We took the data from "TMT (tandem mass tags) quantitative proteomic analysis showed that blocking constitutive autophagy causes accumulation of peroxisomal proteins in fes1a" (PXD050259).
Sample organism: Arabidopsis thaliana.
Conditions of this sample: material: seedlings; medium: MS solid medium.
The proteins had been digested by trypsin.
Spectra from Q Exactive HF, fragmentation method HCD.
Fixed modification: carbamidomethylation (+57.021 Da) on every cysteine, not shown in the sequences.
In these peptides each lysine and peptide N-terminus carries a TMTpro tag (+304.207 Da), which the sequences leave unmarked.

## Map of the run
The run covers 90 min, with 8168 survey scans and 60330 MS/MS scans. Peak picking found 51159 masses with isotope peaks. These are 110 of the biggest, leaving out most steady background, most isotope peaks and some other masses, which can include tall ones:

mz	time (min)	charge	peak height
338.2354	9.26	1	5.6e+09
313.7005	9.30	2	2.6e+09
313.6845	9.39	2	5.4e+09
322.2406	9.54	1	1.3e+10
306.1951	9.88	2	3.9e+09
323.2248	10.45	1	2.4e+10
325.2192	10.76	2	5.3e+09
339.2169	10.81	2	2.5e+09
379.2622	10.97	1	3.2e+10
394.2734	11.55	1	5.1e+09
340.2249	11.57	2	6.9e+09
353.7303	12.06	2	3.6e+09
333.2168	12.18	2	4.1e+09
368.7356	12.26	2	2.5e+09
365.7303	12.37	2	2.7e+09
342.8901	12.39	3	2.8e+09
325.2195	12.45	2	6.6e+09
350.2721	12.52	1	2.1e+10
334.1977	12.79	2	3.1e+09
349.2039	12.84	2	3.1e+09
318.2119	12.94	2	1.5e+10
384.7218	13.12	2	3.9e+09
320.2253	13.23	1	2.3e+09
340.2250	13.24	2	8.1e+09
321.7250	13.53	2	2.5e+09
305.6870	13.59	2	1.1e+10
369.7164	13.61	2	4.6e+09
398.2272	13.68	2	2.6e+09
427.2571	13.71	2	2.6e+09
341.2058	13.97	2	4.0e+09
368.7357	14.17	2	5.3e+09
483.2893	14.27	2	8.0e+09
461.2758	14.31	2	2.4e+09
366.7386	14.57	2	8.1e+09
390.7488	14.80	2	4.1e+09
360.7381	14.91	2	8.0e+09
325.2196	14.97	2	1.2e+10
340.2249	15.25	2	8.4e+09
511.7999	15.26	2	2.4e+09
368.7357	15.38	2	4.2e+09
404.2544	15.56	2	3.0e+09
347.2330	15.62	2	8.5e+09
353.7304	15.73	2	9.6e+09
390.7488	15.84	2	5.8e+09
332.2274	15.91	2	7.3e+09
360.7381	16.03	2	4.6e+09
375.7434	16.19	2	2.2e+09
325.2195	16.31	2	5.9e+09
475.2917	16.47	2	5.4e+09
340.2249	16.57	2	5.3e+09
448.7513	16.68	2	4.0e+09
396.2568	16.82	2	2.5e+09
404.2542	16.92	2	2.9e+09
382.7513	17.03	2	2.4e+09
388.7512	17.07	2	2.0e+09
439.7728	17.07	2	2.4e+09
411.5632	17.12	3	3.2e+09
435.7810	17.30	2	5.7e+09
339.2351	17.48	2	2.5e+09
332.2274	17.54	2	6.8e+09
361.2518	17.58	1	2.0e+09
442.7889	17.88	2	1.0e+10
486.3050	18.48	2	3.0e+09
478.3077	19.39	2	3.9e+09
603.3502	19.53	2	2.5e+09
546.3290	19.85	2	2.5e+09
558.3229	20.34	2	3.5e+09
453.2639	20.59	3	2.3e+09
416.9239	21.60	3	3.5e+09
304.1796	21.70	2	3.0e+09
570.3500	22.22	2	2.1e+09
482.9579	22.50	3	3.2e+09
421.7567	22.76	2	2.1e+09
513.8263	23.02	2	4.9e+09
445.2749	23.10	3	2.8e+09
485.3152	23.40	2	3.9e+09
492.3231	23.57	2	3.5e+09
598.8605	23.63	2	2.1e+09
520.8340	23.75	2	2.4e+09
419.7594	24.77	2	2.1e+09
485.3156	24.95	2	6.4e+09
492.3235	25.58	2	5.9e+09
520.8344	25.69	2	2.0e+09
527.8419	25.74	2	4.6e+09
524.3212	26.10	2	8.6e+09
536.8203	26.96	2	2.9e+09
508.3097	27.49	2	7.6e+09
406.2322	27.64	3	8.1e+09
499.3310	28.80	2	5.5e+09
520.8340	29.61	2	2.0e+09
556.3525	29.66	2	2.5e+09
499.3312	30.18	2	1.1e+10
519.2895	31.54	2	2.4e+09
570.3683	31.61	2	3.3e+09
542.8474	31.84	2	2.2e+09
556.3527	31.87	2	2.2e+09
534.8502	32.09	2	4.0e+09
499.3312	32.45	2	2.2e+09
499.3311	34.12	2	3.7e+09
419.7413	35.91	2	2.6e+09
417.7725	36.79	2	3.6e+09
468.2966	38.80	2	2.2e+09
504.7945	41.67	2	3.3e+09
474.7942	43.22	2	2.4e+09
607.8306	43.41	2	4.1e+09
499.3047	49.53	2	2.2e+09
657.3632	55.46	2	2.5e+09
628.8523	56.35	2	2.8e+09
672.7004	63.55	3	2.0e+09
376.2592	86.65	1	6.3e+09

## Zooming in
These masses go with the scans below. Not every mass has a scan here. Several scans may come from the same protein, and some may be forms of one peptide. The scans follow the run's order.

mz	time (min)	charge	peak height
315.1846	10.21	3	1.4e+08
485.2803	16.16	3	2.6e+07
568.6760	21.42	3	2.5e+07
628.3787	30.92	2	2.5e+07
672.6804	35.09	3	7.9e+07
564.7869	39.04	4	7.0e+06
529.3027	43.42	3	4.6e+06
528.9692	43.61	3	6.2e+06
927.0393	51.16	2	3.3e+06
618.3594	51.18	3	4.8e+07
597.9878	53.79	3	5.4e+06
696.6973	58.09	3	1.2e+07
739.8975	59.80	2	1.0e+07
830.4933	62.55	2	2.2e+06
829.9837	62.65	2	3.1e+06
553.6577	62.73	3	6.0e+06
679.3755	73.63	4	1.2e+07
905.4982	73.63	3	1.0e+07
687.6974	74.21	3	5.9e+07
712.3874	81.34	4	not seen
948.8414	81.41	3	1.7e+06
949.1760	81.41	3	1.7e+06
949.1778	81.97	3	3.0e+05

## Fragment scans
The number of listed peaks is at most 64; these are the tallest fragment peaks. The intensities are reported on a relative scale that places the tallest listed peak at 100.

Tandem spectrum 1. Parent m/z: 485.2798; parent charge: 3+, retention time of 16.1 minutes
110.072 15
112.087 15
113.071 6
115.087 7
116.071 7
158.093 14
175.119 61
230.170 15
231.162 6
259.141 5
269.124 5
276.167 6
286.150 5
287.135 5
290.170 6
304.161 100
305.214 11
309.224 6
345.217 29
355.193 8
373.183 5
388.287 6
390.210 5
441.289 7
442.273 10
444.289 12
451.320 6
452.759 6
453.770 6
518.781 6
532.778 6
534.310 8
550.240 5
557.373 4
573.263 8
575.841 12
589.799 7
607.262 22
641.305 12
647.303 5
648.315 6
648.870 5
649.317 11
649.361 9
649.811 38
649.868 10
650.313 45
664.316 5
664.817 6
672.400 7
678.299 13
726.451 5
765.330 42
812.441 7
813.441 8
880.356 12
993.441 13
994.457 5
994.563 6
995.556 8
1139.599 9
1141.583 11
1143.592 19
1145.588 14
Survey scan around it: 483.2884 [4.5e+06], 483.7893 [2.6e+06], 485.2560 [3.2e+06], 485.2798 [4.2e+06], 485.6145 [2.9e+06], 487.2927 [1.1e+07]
Top candidate: GSKPGDER (outside chance)
Protein: Protein MANNAN SYNTHESIS-RELATED 1 (MSR1, Q9LU40), if the peptide is right
Identified fragments: {"y1": 175.119, "y2": 304.161, "y5": 573.263, "y5 2+": 287.135, "b3 2+": 441.289, "b6 2+": 575.841, "y1-NH3": 158.093, "y2-H2O": 286.150, "immonium R-NH3": 112.087, "tag ion": 305.214}
Likely interfering peptide: RLDSAGCNTR (3+), giving y2 276.167, y3 390.210, y4 550.240, y5 607.262, y6 678.299, y7 765.330, y8 880.356, y9 993.441

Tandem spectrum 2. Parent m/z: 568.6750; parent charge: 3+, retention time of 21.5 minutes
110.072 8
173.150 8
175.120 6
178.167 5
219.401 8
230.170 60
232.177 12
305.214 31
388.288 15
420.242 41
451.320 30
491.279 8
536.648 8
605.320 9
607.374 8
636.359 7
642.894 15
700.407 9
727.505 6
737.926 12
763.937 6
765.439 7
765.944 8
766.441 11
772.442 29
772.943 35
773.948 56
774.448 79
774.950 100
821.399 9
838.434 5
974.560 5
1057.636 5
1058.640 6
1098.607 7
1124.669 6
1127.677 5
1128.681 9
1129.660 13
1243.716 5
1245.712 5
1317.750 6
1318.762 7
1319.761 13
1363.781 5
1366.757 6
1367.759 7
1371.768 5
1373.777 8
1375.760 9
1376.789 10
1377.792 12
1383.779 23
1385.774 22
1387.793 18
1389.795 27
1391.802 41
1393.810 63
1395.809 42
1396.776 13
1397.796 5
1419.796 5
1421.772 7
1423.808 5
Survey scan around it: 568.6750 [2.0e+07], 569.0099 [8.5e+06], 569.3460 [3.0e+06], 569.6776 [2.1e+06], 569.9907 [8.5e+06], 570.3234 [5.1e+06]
Top candidate: DAGGSEKK (uncertain) / DANESKK (outside chance)
Protein: Histone H2B.4 (At2g37470, Q9ZUS0), if the peptide is right
Identified fragments under the best match: {"y1": 451.320, "y6 2+": 607.374, "y7 2+": 642.894, "b1": 420.242, "b2": 491.279, "b4": 605.320, "b6": 821.399, "tag ion": 305.214}

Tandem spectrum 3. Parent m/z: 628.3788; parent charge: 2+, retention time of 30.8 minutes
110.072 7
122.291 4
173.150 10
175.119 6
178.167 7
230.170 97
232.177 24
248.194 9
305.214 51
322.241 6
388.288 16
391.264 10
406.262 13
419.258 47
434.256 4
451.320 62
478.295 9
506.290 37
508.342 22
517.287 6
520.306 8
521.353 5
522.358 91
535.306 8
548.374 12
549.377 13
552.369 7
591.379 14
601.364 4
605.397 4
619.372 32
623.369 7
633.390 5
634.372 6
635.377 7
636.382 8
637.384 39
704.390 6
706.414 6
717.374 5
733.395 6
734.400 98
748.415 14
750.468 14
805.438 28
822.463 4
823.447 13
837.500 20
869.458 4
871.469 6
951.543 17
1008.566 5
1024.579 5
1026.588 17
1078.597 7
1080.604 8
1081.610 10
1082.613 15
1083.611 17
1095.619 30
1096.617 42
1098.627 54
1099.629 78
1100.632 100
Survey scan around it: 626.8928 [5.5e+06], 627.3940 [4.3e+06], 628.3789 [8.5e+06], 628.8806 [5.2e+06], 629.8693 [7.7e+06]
Top candidate: none found

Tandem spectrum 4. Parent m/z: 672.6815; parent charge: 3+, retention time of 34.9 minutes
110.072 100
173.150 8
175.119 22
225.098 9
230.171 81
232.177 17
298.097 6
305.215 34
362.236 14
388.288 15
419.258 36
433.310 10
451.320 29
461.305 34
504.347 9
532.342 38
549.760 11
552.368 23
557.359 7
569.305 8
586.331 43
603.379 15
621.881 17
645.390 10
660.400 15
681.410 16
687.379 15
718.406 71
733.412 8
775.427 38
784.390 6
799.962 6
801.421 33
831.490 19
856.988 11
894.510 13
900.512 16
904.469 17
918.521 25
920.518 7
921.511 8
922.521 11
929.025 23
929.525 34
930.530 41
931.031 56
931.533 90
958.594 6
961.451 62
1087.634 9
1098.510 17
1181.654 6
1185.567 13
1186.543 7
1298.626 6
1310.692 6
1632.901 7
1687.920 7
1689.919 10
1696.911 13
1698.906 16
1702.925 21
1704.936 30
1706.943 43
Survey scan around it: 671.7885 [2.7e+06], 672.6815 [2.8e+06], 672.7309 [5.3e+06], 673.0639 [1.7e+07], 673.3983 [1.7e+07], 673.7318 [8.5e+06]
Top candidate: GVAADLSHCNTPSQVR (secure)
Protein: Malate dehydrogenase, chloroplastic (At3g47520, Q9SN86)
Identified fragments: {"y1": 175.119, "y5": 586.331, "y6": 687.379, "y7": 801.421, "y8": 961.451, "y9": 1098.510, "y9 2+": 549.760, "y11": 1298.626, "b1": 362.236, "b2": 461.305, "b3": 532.342, "b4": 603.379, "b5": 718.406, "b6": 831.490, "b7": 918.521, "y5-NH3": 569.305, "y7-NH3": 784.390, "b7-H2O": 900.512, "a2": 433.310, "a3": 504.347, "immonium H": 110.072, "tag ion": 305.215}
Likely interfering peptide: NLQDEKETK (3+), giving y1 451.320, y2 552.368, b3 660.400, y3 681.410, b4 775.427, b5 904.469

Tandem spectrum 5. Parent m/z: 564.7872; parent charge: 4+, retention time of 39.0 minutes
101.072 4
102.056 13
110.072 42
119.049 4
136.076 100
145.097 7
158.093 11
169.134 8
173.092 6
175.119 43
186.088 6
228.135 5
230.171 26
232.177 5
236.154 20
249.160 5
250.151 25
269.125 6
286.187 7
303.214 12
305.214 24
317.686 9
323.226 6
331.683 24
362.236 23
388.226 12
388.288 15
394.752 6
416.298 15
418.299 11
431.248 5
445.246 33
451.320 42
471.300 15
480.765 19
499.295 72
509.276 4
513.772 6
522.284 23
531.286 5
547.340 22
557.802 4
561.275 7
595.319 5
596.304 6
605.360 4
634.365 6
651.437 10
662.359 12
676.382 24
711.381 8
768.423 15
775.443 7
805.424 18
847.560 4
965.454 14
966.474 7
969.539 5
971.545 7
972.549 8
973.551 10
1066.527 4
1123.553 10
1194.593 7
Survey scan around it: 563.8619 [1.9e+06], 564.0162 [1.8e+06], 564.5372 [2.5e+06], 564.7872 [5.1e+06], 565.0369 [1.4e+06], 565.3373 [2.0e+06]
Top candidate: no reliable match

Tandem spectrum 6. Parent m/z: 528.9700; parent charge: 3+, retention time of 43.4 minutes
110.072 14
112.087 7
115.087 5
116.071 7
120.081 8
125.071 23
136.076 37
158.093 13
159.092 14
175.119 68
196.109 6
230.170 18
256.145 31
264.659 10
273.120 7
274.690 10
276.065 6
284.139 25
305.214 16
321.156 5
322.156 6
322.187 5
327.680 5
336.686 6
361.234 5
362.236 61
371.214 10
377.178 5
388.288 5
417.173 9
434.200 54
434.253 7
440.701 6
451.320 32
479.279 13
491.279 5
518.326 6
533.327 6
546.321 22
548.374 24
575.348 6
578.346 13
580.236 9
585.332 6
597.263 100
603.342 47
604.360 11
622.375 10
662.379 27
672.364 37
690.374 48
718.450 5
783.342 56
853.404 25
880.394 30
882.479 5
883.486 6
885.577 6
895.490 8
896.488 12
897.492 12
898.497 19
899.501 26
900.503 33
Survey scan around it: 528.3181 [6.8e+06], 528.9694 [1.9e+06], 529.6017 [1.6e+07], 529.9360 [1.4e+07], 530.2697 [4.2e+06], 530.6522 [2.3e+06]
Top candidate: SSVCDIAPK (probable)
Protein: Tubulin beta-4 chain (TUBB4, P24636)
Identified fragments: {"y1": 451.320, "y2": 548.374, "y2 2+": 274.690, "b2": 479.279, "b3": 578.346, "b5": 853.404, "tag ion": 305.214}

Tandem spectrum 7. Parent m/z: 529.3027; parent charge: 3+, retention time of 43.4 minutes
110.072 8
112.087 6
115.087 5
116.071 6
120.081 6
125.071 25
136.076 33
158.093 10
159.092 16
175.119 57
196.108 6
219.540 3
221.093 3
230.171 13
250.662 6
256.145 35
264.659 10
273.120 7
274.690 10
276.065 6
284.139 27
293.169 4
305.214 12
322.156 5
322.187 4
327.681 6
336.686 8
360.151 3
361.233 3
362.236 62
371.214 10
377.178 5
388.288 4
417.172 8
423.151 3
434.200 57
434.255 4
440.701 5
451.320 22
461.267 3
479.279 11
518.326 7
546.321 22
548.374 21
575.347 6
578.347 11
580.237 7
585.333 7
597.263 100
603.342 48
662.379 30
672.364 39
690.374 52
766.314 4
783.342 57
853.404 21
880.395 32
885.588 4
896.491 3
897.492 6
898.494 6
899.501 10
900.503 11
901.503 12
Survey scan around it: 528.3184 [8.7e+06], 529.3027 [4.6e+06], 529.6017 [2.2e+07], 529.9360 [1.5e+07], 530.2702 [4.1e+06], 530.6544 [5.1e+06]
Top candidate: SSVCDIAPK isolated at M+1 (uncertain)
Protein: Tubulin beta-4 chain (TUBB4, P24636), if the peptide is right
Identified fragments: {"y1": 451.320, "y2": 548.374, "y2 2+": 274.690, "b2": 479.279, "b3": 578.347, "b5": 853.404, "b2-H2O": 461.267, "tag ion": 305.214}

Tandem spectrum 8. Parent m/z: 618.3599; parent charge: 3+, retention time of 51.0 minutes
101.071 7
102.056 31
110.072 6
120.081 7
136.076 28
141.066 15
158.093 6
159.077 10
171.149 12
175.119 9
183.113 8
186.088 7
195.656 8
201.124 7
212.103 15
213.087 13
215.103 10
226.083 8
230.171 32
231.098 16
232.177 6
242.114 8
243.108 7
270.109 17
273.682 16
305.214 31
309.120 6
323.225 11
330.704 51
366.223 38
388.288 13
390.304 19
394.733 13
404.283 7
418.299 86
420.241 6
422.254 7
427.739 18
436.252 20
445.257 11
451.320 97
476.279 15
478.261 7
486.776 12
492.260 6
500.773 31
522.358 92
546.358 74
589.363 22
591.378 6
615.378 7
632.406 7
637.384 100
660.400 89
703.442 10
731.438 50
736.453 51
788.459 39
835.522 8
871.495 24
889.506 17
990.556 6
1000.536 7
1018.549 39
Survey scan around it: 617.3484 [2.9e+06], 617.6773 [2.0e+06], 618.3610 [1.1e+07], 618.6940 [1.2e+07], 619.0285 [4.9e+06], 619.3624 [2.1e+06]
Top candidate: IQNAGTEVVDAK (secure)
Protein: Malate dehydrogenase, chloroplastic (At3g47520, Q9SN86)
Identified fragments: {"y1": 451.320, "y2": 522.358, "y3": 637.384, "y4": 736.453, "y5": 835.522, "b1": 418.299, "b2": 546.358, "b3": 660.400, "b4": 731.438, "b5": 788.459, "b6": 889.506, "b7": 1018.549, "b6-H2O": 871.495, "b7-H2O": 1000.536, "a1": 390.304, "a3": 632.406, "a4": 703.442, "a7": 990.556, "internal GT-H2O": 141.066, "internal NA-CO": 158.093, "internal GT": 159.077, "internal NA": 186.088, "internal TE-H2O": 213.087, "internal VD": 215.103, "internal TE": 231.098, "internal QN": 243.108, "immonium Q": 101.071, "immonium E": 102.056, "tag ion": 305.214}

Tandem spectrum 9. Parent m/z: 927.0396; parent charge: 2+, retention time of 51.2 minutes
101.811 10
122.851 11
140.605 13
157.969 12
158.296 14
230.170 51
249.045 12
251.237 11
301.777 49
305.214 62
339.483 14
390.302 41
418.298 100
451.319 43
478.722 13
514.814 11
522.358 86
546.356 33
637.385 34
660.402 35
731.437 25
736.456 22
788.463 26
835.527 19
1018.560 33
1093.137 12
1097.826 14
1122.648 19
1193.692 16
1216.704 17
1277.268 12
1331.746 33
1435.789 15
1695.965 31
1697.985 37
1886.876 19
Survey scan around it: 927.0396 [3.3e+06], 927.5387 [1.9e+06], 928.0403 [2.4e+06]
Same neutral mass as scan 8, in a different charge state and at about the same time. The peaks in common include scan 8's b4, b5, b7, y1, y2, y3, y4 and y5.
Top candidate: IQNAGTEVVDAK (secure)
Protein: Malate dehydrogenase, chloroplastic (At3g47520, Q9SN86)
Identified fragments: {"y1": 451.319, "y2": 522.358, "y3": 637.385, "y4": 736.456, "y5": 835.527, "y8": 1122.648, "y9": 1193.692, "y11": 1435.789, "b1": 418.298, "b2": 546.356, "b3": 660.402, "b4": 731.437, "b5": 788.463, "b7": 1018.560, "b9": 1216.704, "a1": 390.302, "tag ion": 305.214}

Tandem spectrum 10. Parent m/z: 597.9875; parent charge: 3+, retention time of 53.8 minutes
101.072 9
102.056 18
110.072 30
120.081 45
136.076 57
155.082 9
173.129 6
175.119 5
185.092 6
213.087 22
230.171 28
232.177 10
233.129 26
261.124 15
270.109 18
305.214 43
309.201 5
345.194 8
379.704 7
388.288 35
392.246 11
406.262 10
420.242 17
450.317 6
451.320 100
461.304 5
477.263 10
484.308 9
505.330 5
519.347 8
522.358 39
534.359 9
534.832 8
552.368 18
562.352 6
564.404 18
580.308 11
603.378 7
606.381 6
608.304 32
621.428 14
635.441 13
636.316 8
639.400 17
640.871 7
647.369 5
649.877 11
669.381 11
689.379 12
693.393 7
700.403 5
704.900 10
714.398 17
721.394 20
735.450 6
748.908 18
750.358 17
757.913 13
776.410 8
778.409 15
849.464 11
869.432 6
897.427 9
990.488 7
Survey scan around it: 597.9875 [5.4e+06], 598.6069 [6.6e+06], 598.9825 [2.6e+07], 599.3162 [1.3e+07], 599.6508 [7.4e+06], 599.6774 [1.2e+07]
Top candidate: N[+0.9840]GMLGPDYSTK (secure)
Protein: Cryptochrome DASH, chloroplastic/mitochondrial (CRYD, Q84KJ5)
Identified fragments: {"y1": 451.320, "y2": 552.368, "y3": 639.400, "b1": 420.242, "b2": 477.263, "b3": 608.304, "b4": 721.394, "b5": 778.409, "b7": 990.488, "y2-H2O": 534.359, "a1": 392.246, "a3": 580.308, "a4": 693.393, "internal GPD": 270.109, "immonium Y": 136.076, "tag ion": 305.214}

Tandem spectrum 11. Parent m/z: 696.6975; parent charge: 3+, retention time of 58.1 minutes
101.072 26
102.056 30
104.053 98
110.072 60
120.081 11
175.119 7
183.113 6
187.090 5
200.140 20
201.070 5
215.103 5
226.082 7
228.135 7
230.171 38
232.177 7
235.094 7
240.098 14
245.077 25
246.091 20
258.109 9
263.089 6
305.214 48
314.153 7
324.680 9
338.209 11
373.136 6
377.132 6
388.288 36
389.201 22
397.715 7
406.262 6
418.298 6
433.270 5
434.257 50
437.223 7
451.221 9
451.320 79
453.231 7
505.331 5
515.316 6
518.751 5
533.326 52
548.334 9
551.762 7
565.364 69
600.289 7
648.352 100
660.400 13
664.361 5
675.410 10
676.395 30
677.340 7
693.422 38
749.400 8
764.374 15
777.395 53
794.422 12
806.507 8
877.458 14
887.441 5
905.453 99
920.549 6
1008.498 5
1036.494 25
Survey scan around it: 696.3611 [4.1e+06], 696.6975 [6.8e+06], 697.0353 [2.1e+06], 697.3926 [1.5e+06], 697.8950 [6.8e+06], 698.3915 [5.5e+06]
Top candidate: EVDEQMMNIQNK isolated at M+1 (secure)
Protein: Tubulin beta-4 chain (TUBB4, P24636)
Identified fragments: {"y1": 451.320, "y2": 565.364, "y3": 693.422, "y4": 806.507, "y5": 920.549, "b1": 434.257, "b2": 533.326, "b3": 648.352, "b4": 777.395, "b5": 905.453, "b6": 1036.494, "y2-NH3": 548.334, "y3-H2O": 675.410, "y3-NH3": 676.395, "b2-H2O": 515.316, "b5-H2O": 887.441, "a1": 406.262, "a2": 505.331, "a4": 749.400, "a5": 877.458, "a6": 1008.498, "internal NI-CO": 200.140, "internal VD": 215.103, "internal NI": 228.135, "internal MM-CO": 235.094, "internal EQ-H2O": 240.098, "internal DE": 245.077, "internal MN": 246.091, "internal EQ": 258.109, "internal MM": 263.089, "internal DEQ": 373.136, "internal MMN": 377.132, "immonium Q": 101.072, "immonium E": 102.056, "immonium M": 104.053, "tag ion": 305.214}

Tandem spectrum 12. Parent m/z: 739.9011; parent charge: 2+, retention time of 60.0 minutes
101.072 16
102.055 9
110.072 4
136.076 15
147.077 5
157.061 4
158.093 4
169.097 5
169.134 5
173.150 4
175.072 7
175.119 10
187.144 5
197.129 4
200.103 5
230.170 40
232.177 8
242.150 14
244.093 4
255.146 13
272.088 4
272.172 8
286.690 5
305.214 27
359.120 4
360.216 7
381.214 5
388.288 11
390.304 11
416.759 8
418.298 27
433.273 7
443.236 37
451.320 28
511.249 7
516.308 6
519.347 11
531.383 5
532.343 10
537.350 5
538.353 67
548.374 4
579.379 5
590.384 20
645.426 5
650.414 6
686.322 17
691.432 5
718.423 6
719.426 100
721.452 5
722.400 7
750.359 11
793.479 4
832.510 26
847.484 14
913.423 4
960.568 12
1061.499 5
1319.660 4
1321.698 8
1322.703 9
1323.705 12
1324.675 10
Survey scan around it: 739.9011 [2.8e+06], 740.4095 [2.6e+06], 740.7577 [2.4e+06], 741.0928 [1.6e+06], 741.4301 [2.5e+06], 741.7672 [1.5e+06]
Top candidate: ILFDQDGNPR (secure)
Protein: Serine/threonine-protein kinase BSK5 (BSK5, Q9FIL1)
Identified fragments: {"y1": 175.119, "y2": 272.172, "y4": 443.236, "y6": 686.322, "y9": 1061.499, "b1": 418.298, "b2": 531.383, "b4": 793.479, "y1-NH3": 158.093, "y2-NH3": 255.146, "a1": 390.304, "immonium Q": 101.072, "tag ion": 305.214}
Likely interfering peptide: QVLSDLQENPAAAQK (3+), giving y1 451.320, b2 532.343, y2 579.379, b3 645.426, y3 650.414, y4 721.452, b5 847.484, b6 960.568

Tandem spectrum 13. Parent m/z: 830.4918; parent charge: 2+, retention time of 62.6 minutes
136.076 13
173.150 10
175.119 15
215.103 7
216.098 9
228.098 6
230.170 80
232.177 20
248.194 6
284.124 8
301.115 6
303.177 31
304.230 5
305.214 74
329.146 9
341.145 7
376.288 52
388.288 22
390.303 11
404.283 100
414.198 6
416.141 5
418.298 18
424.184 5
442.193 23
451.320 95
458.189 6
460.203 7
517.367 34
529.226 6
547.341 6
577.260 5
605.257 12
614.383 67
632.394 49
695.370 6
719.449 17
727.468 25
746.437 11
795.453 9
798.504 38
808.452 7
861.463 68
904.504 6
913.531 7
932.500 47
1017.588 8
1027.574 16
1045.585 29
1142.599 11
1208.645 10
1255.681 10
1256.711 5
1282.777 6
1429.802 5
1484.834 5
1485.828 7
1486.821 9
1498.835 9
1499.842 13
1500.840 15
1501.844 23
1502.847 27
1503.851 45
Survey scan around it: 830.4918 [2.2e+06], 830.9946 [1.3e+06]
Top candidate: VLDNDALYK isolated at M+1 (secure)
Protein: Cryptochrome DASH, chloroplastic/mitochondrial (CRYD, Q84KJ5)
Identified fragments: {"y1": 451.320, "y2": 614.383, "y3": 727.468, "y4": 798.504, "y5": 913.531, "y6": 1027.574, "y7": 1142.599, "y8": 1255.681, "b1": 404.283, "b2": 517.367, "b3": 632.394, "b4": 746.437, "b5": 861.463, "b6": 932.500, "b7": 1045.585, "b8": 1208.645, "a1": 376.288, "a6": 904.504, "a7": 1017.588, "internal NDA": 301.115, "internal NDAL": 414.198, "internal DNDA": 416.141, "internal LDND": 458.189, "immonium Y": 136.076, "tag ion": 305.214}

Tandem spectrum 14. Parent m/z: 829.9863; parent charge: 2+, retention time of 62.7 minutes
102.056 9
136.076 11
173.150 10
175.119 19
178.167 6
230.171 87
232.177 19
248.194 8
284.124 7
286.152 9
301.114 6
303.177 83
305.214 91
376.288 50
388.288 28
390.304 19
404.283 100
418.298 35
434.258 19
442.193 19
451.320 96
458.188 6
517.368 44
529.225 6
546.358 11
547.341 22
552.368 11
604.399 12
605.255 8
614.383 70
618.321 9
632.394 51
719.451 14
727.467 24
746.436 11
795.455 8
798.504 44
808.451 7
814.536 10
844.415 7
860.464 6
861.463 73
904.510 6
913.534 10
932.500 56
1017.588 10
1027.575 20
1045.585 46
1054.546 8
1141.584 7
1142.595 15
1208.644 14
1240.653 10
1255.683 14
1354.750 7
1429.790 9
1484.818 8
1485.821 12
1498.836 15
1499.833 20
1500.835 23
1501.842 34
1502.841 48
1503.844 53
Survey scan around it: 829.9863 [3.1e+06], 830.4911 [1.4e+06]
Top candidate: VLDNDALYK (secure)
Protein: Cryptochrome DASH, chloroplastic/mitochondrial (CRYD, Q84KJ5)
Identified fragments: {"y1": 451.320, "y2": 614.383, "y3": 727.467, "y4": 798.504, "y5": 913.534, "y6": 1027.575, "y7": 1142.595, "y8": 1255.683, "b1": 404.283, "b2": 517.368, "b3": 632.394, "b4": 746.436, "b5": 861.463, "b6": 932.500, "b7": 1045.585, "b8": 1208.644, "a1": 376.288, "a3": 604.399, "a6": 904.510, "a7": 1017.588, "internal NDA": 301.114, "internal LDND": 458.188, "immonium Y": 136.076, "tag ion": 305.214}

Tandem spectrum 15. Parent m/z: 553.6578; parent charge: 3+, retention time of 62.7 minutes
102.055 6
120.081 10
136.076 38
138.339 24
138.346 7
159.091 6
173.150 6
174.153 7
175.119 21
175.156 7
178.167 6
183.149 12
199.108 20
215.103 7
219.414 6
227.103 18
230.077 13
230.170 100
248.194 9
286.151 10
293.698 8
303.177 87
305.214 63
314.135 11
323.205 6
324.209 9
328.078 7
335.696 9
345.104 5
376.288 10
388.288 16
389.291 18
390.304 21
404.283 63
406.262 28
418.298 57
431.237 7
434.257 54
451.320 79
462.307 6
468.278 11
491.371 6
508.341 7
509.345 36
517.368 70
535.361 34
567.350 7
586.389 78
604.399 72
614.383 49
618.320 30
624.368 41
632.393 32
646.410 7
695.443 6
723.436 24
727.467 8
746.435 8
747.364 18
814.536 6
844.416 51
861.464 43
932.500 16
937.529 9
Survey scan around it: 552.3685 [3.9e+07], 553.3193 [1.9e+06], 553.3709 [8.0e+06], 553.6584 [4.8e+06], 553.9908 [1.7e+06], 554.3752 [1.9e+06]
The same neutral mass as scan 14, at another charge and at about the same time. Shared peaks include that scan's b2, b3, b4, b5, b6, y1, y2 and y3.
Top candidate: VLDNDALYK (secure)
Protein: Cryptochrome DASH, chloroplastic/mitochondrial (CRYD, Q84KJ5)
Identified fragments: {"y1": 451.320, "y2": 614.383, "y3": 727.467, "b1": 404.283, "b2": 517.368, "b3": 632.393, "b4": 746.435, "b5": 861.464, "b6": 932.500, "a1": 376.288, "a3": 604.399, "internal DND": 345.104, "immonium Y": 136.076, "tag ion": 305.214}

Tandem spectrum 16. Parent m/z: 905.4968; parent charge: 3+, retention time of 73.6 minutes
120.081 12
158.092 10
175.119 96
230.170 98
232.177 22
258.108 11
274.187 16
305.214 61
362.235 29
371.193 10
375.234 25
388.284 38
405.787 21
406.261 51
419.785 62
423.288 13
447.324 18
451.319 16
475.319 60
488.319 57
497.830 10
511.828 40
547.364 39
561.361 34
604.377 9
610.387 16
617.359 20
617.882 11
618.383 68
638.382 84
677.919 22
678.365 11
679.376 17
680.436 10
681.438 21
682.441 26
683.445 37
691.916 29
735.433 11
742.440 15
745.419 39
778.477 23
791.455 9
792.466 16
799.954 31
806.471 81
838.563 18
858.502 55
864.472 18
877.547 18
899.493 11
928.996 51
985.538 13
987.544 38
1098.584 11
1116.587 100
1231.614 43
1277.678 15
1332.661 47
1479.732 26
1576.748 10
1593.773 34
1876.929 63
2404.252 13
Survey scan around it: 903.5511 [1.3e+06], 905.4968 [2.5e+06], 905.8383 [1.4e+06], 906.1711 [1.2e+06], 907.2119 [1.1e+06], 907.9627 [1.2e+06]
Top candidate: TKPSVNFTDEEIQELTVR (secure)
Protein: Malate dehydrogenase, chloroplastic (At3g47520, Q9SN86)
Identified fragments: {"y1": 175.119, "y2": 274.187, "y3": 375.234, "y4": 488.319, "y5": 617.359, "y6": 745.419, "y7": 858.502, "y8": 987.544, "y9": 1116.587, "y10": 1231.614, "y11": 1332.661, "y12": 1479.732, "y13": 1593.773, "y16": 1876.929, "b1": 406.261, "b2": 838.563, "b2 2+": 419.785, "b4 2+": 511.828, "b5 2+": 561.361, "b6 2+": 618.383, "b7 2+": 691.916, "b8 2+": 742.440, "b9 2+": 799.954, "b10 2+": 864.472, "b11 2+": 928.996, "b12 2+": 985.538, "y1-NH3": 158.092, "y9-H2O": 1098.584, "y13-NH3": 1576.748, "prec-H2O 3+": 899.493, "internal QE": 258.108, "internal EIQ": 371.193, "immonium F": 120.081, "tag ion": 305.214}

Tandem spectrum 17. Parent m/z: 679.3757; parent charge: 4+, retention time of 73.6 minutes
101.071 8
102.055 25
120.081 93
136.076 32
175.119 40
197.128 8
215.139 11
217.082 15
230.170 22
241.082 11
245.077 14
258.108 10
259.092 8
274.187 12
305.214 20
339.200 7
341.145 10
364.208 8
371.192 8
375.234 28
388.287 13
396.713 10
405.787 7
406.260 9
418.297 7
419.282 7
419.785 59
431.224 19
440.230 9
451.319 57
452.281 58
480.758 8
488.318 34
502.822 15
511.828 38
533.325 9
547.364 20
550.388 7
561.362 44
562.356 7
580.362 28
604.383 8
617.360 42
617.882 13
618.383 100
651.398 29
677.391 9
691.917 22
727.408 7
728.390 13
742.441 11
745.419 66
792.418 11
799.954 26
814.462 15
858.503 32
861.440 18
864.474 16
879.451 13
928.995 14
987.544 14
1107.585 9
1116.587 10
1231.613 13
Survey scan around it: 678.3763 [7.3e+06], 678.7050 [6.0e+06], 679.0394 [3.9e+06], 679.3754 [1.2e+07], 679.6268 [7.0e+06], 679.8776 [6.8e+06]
Same neutral mass as scan 16, in a different charge state and at about the same time. The peaks in common include scan 16's y3, y4, y5, y6, y7, y8, y9 and y10.
Top candidate: TKPSVNFTDEEIQELTVR (secure)
Protein: Malate dehydrogenase, chloroplastic (At3g47520, Q9SN86)
Identified fragments: {"y1": 175.119, "y2": 274.187, "y3": 375.234, "y4": 488.318, "y5": 617.360, "y6": 745.419, "y7": 858.503, "y8": 987.544, "y9": 1116.587, "y10": 1231.613, "b1": 406.260, "b2 2+": 419.785, "b4 2+": 511.828, "b5 2+": 561.362, "b6 2+": 618.383, "b7 2+": 691.917, "b8 2+": 742.441, "b9 2+": 799.954, "b10 2+": 864.474, "b11 2+": 928.995, "y6-H2O": 727.408, "y6-NH3": 728.390, "y6-H2O 2+": 364.208, "b4-H2O 2+": 502.822, "internal LT-H2O": 197.128, "internal LT": 215.139, "internal TD": 217.082, "internal EE-H2O": 241.082, "internal DE": 245.077, "internal QE": 258.108, "internal EE": 259.092, "internal EIQ": 371.192, "immonium Q": 101.071, "immonium E": 102.055, "immonium F": 120.081, "tag ion": 305.214}
Likely interfering peptide: FPQDSVELYAEK (3+), giving y1 451.319, y2 580.362, y3 651.398, b3 677.391, b4 792.418, y4 814.462, b5 879.451

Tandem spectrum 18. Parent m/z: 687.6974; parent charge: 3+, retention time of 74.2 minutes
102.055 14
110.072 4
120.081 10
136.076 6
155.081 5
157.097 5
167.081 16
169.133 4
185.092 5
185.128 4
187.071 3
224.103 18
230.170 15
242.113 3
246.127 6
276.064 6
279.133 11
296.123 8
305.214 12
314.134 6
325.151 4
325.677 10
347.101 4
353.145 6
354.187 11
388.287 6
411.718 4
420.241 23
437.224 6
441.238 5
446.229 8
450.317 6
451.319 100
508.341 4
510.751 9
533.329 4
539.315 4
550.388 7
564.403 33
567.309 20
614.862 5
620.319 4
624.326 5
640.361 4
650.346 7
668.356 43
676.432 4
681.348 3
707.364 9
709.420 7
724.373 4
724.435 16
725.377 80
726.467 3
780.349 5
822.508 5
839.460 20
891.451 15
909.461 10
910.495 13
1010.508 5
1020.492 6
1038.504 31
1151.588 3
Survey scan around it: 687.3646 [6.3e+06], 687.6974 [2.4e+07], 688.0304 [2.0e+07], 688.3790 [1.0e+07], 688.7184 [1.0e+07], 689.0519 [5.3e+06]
Top candidate: DFTGPSELADCLK (secure)
Protein: Malate dehydrogenase, chloroplastic (At3g47520, Q9SN86)
Identified fragments: {"y1": 451.319, "y2": 564.403, "y3": 724.435, "y4": 839.460, "y5": 910.495, "b1": 420.241, "b2": 567.309, "b3": 668.356, "b4": 725.377, "b6": 909.461, "b7": 1038.504, "b8": 1151.588, "y4-NH3 2+": 411.718, "b3-H2O": 650.346, "b4-H2O": 707.364, "b6-H2O": 891.451, "b7-H2O": 1020.492, "a2": 539.315, "a3": 640.361, "a7": 1010.508, "internal GP": 155.081, "internal PS-CO": 157.097, "internal PS-H2O": 167.081, "internal PS": 185.092, "internal LA": 185.128, "internal AD": 187.071, "internal GPS-H2O": 224.103, "internal GPS": 242.113, "internal DC": 276.064, "internal PSE-H2O": 296.123, "internal PSE": 314.134, "internal ADC": 347.101, "immonium E": 102.055, "immonium F": 120.081, "tag ion": 305.214}

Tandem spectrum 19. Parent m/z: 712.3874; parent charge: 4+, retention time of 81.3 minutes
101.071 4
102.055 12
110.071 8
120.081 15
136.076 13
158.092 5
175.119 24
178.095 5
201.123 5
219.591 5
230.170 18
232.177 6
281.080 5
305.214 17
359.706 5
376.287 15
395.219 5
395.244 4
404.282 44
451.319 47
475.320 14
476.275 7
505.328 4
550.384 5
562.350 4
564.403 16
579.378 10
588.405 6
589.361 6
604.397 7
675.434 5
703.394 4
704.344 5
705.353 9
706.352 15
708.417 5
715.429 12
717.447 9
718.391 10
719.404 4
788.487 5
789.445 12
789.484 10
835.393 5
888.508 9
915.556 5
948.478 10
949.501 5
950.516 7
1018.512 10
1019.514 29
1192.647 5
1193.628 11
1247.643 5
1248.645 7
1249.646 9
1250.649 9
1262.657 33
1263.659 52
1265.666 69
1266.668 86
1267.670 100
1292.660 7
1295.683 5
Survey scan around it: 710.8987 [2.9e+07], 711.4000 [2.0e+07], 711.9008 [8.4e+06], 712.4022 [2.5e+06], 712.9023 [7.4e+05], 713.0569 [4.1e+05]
Top candidate: NGLEAVIESDLQGLTEYEQK isolated at M+2 (probable)
Protein: Malate dehydrogenase, chloroplastic (At3g47520, Q9SN86)
Identified fragments: {"y1": 451.319, "y2": 579.378, "y3": 708.417, "b2": 476.275, "b3": 589.361, "b5": 789.445, "b6": 888.508, "y2-NH3": 562.350, "immonium Q": 101.071, "immonium E": 102.055, "immonium Y": 136.076, "tag ion": 305.214}

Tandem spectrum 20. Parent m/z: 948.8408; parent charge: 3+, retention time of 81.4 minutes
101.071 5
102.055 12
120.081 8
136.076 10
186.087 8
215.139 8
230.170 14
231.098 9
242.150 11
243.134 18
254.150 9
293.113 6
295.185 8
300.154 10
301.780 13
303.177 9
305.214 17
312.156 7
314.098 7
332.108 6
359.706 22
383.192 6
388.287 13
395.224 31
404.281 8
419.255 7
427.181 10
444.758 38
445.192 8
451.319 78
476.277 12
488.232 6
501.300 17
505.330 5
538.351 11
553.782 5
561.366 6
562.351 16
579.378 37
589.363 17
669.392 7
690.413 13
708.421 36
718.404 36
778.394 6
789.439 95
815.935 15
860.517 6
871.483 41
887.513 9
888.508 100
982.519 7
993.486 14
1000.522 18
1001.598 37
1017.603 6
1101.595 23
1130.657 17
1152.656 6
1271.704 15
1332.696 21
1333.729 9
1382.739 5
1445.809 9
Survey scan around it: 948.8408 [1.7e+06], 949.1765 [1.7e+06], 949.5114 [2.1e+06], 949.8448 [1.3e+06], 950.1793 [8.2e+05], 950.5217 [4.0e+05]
Top candidate: NGLEAVIESDLQGLTEYEQK (secure)
Protein: Malate dehydrogenase, chloroplastic (At3g47520, Q9SN86)
Identified fragments: {"y1": 451.319, "y2": 579.378, "y3": 708.421, "y4": 871.483, "y5": 1000.522, "b1": 419.255, "b2": 476.277, "b3": 589.363, "b4": 718.404, "b5": 789.439, "b6": 888.508, "b7": 1001.598, "b10": 1332.696, "y2-NH3": 562.351, "y3-H2O": 690.413, "y5-H2O": 982.519, "a3": 561.366, "a6": 860.517, "internal QG": 186.087, "internal LT": 215.139, "internal TE": 231.098, "internal LQ": 242.150, "internal LE": 243.134, "internal EY": 293.113, "internal GLE": 300.154, "internal ESD-H2O": 314.098, "internal ESD": 332.108, "internal IESD": 445.192, "immonium Q": 101.071, "immonium E": 102.055, "immonium Y": 136.076, "tag ion": 305.214}

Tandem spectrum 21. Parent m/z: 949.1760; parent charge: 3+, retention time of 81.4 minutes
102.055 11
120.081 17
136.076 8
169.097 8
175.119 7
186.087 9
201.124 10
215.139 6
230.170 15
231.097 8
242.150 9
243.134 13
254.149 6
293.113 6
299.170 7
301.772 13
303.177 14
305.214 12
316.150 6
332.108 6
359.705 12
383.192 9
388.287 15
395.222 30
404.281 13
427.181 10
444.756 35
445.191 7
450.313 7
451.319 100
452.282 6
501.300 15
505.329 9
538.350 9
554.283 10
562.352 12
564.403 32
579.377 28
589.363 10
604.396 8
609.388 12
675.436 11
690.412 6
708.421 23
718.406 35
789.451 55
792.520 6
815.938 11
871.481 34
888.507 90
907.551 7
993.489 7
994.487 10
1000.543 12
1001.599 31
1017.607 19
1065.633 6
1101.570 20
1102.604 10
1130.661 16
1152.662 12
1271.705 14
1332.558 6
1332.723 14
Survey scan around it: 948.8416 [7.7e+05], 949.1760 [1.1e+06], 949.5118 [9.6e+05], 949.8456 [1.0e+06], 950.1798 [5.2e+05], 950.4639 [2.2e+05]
Top candidate: NGLEAVIESDLQGLTEYEQK isolated at M+1 (secure)
Protein: Malate dehydrogenase, chloroplastic (At3g47520, Q9SN86)
Identified fragments: {"y1": 451.319, "y2": 579.377, "y3": 708.421, "y4": 871.481, "y5": 1000.543, "y6": 1101.570, "y8": 1271.705, "b3": 589.363, "b4": 718.406, "b5": 789.451, "b6": 888.507, "b7": 1001.599, "b10": 1332.723, "y2-NH3": 562.352, "y3-H2O": 690.412, "internal QG": 186.087, "internal LT": 215.139, "internal TE": 231.097, "internal LQ": 242.150, "internal LE": 243.134, "internal EY": 293.113, "internal LQG": 299.170, "internal SDL": 316.150, "internal ESD": 332.108, "internal IESD": 445.191, "immonium E": 102.055, "immonium Y": 136.076, "tag ion": 305.214}

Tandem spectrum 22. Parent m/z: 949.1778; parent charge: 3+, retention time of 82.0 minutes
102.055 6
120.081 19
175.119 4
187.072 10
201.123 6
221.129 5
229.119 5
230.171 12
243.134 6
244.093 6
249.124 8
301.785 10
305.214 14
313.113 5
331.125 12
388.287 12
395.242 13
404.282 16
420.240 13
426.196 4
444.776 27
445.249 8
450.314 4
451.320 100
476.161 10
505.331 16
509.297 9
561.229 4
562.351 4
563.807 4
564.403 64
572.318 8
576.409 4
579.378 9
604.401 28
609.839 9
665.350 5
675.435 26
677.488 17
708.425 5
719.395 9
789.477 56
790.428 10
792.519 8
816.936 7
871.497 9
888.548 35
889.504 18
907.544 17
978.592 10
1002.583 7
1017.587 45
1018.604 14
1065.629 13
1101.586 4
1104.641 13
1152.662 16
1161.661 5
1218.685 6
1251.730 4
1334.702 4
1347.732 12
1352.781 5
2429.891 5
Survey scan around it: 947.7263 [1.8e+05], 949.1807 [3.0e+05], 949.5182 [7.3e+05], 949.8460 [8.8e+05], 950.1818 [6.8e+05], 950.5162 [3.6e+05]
Compared with scan 20, the neutral mass is about 1.01 Da heavier. Shared peaks include scan 20's y1, y2, y3 and y4. Shifted by that mass: that scan's b6 to 889.504.
Top candidate: N[+0.9840]GLEAVIESDLQGLTEYEQK (probable)
Protein: Malate dehydrogenase, chloroplastic (At3g47520, Q9SN86)
Identified fragments: {"y1": 451.320, "y2": 579.378, "y3": 708.425, "y4": 871.497, "y6": 1101.586, "b1": 420.240, "b4": 719.395, "b5": 790.428, "b6": 889.504, "b7": 1002.583, "a3": 562.351, "immonium E": 102.055, "tag ion": 305.214}

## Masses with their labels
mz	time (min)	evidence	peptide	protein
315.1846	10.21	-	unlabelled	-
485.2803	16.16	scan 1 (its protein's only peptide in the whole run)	GSKPGDER (only a guess)	MSR1, if the peptide is right (rests on one peptide)
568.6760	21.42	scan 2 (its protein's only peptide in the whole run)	DAGGSEKK (only a guess)	At2g37470, if the peptide is right (rests on one peptide)
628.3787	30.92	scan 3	unlabelled	-
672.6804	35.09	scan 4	GVAADLSHCNTPSQVR	At3g47520
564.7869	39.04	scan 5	unlabelled	-
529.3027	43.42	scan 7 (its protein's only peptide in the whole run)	SSVCDIAPK isolated at M+1 (uncertain)	TUBB4, if the peptide is right (rests on one peptide)
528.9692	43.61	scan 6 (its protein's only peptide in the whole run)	SSVCDIAPK	TUBB4 (rests on one peptide)
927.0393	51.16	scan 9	IQNAGTEVVDAK	At3g47520
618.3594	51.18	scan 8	IQNAGTEVVDAK	At3g47520
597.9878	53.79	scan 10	N[+0.9840]GMLGPDYSTK	CRYD
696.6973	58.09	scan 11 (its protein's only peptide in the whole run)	EVDEQMMNIQNK isolated at M+1	TUBB4 (rests on one peptide)
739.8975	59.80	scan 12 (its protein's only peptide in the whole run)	ILFDQDGNPR	BSK5 (rests on one peptide)
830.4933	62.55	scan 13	VLDNDALYK isolated at M+1	CRYD
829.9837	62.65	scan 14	VLDNDALYK	CRYD
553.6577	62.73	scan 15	VLDNDALYK	CRYD
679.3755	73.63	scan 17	TKPSVNFTDEEIQELTVR	At3g47520
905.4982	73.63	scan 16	TKPSVNFTDEEIQELTVR	At3g47520
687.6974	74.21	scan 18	DFTGPSELADCLK	At3g47520
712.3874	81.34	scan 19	NGLEAVIESDLQGLTEYEQK isolated at M+2	At3g47520
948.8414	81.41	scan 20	NGLEAVIESDLQGLTEYEQK	At3g47520
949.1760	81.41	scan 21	NGLEAVIESDLQGLTEYEQK isolated at M+1	At3g47520
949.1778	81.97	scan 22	N[+0.9840]GLEAVIESDLQGLTEYEQK	At3g47520

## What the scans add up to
- Scans 4, 8, 9, 16, 17, 18, 19, 20, 21 and 22: 5 peptides of Malate dehydrogenase, chloroplastic (At3g47520, Q9SN86). These scans cover residues 121-149, 270-299 and 355-374 of its 403 residues.
- Scans 6 and 11: 2 peptides of Tubulin beta-4 chain (TUBB4, P24636). These scans cover residues 325-336 and 351-359 of its 444 residues. Scan 7 may belong here too.
- Scans 10, 13, 14 and 15: 2 peptides of Cryptochrome DASH, chloroplastic/mitochondrial (CRYD, Q84KJ5). These scans cover residues 96-104 and 321-331 of its 569 residues.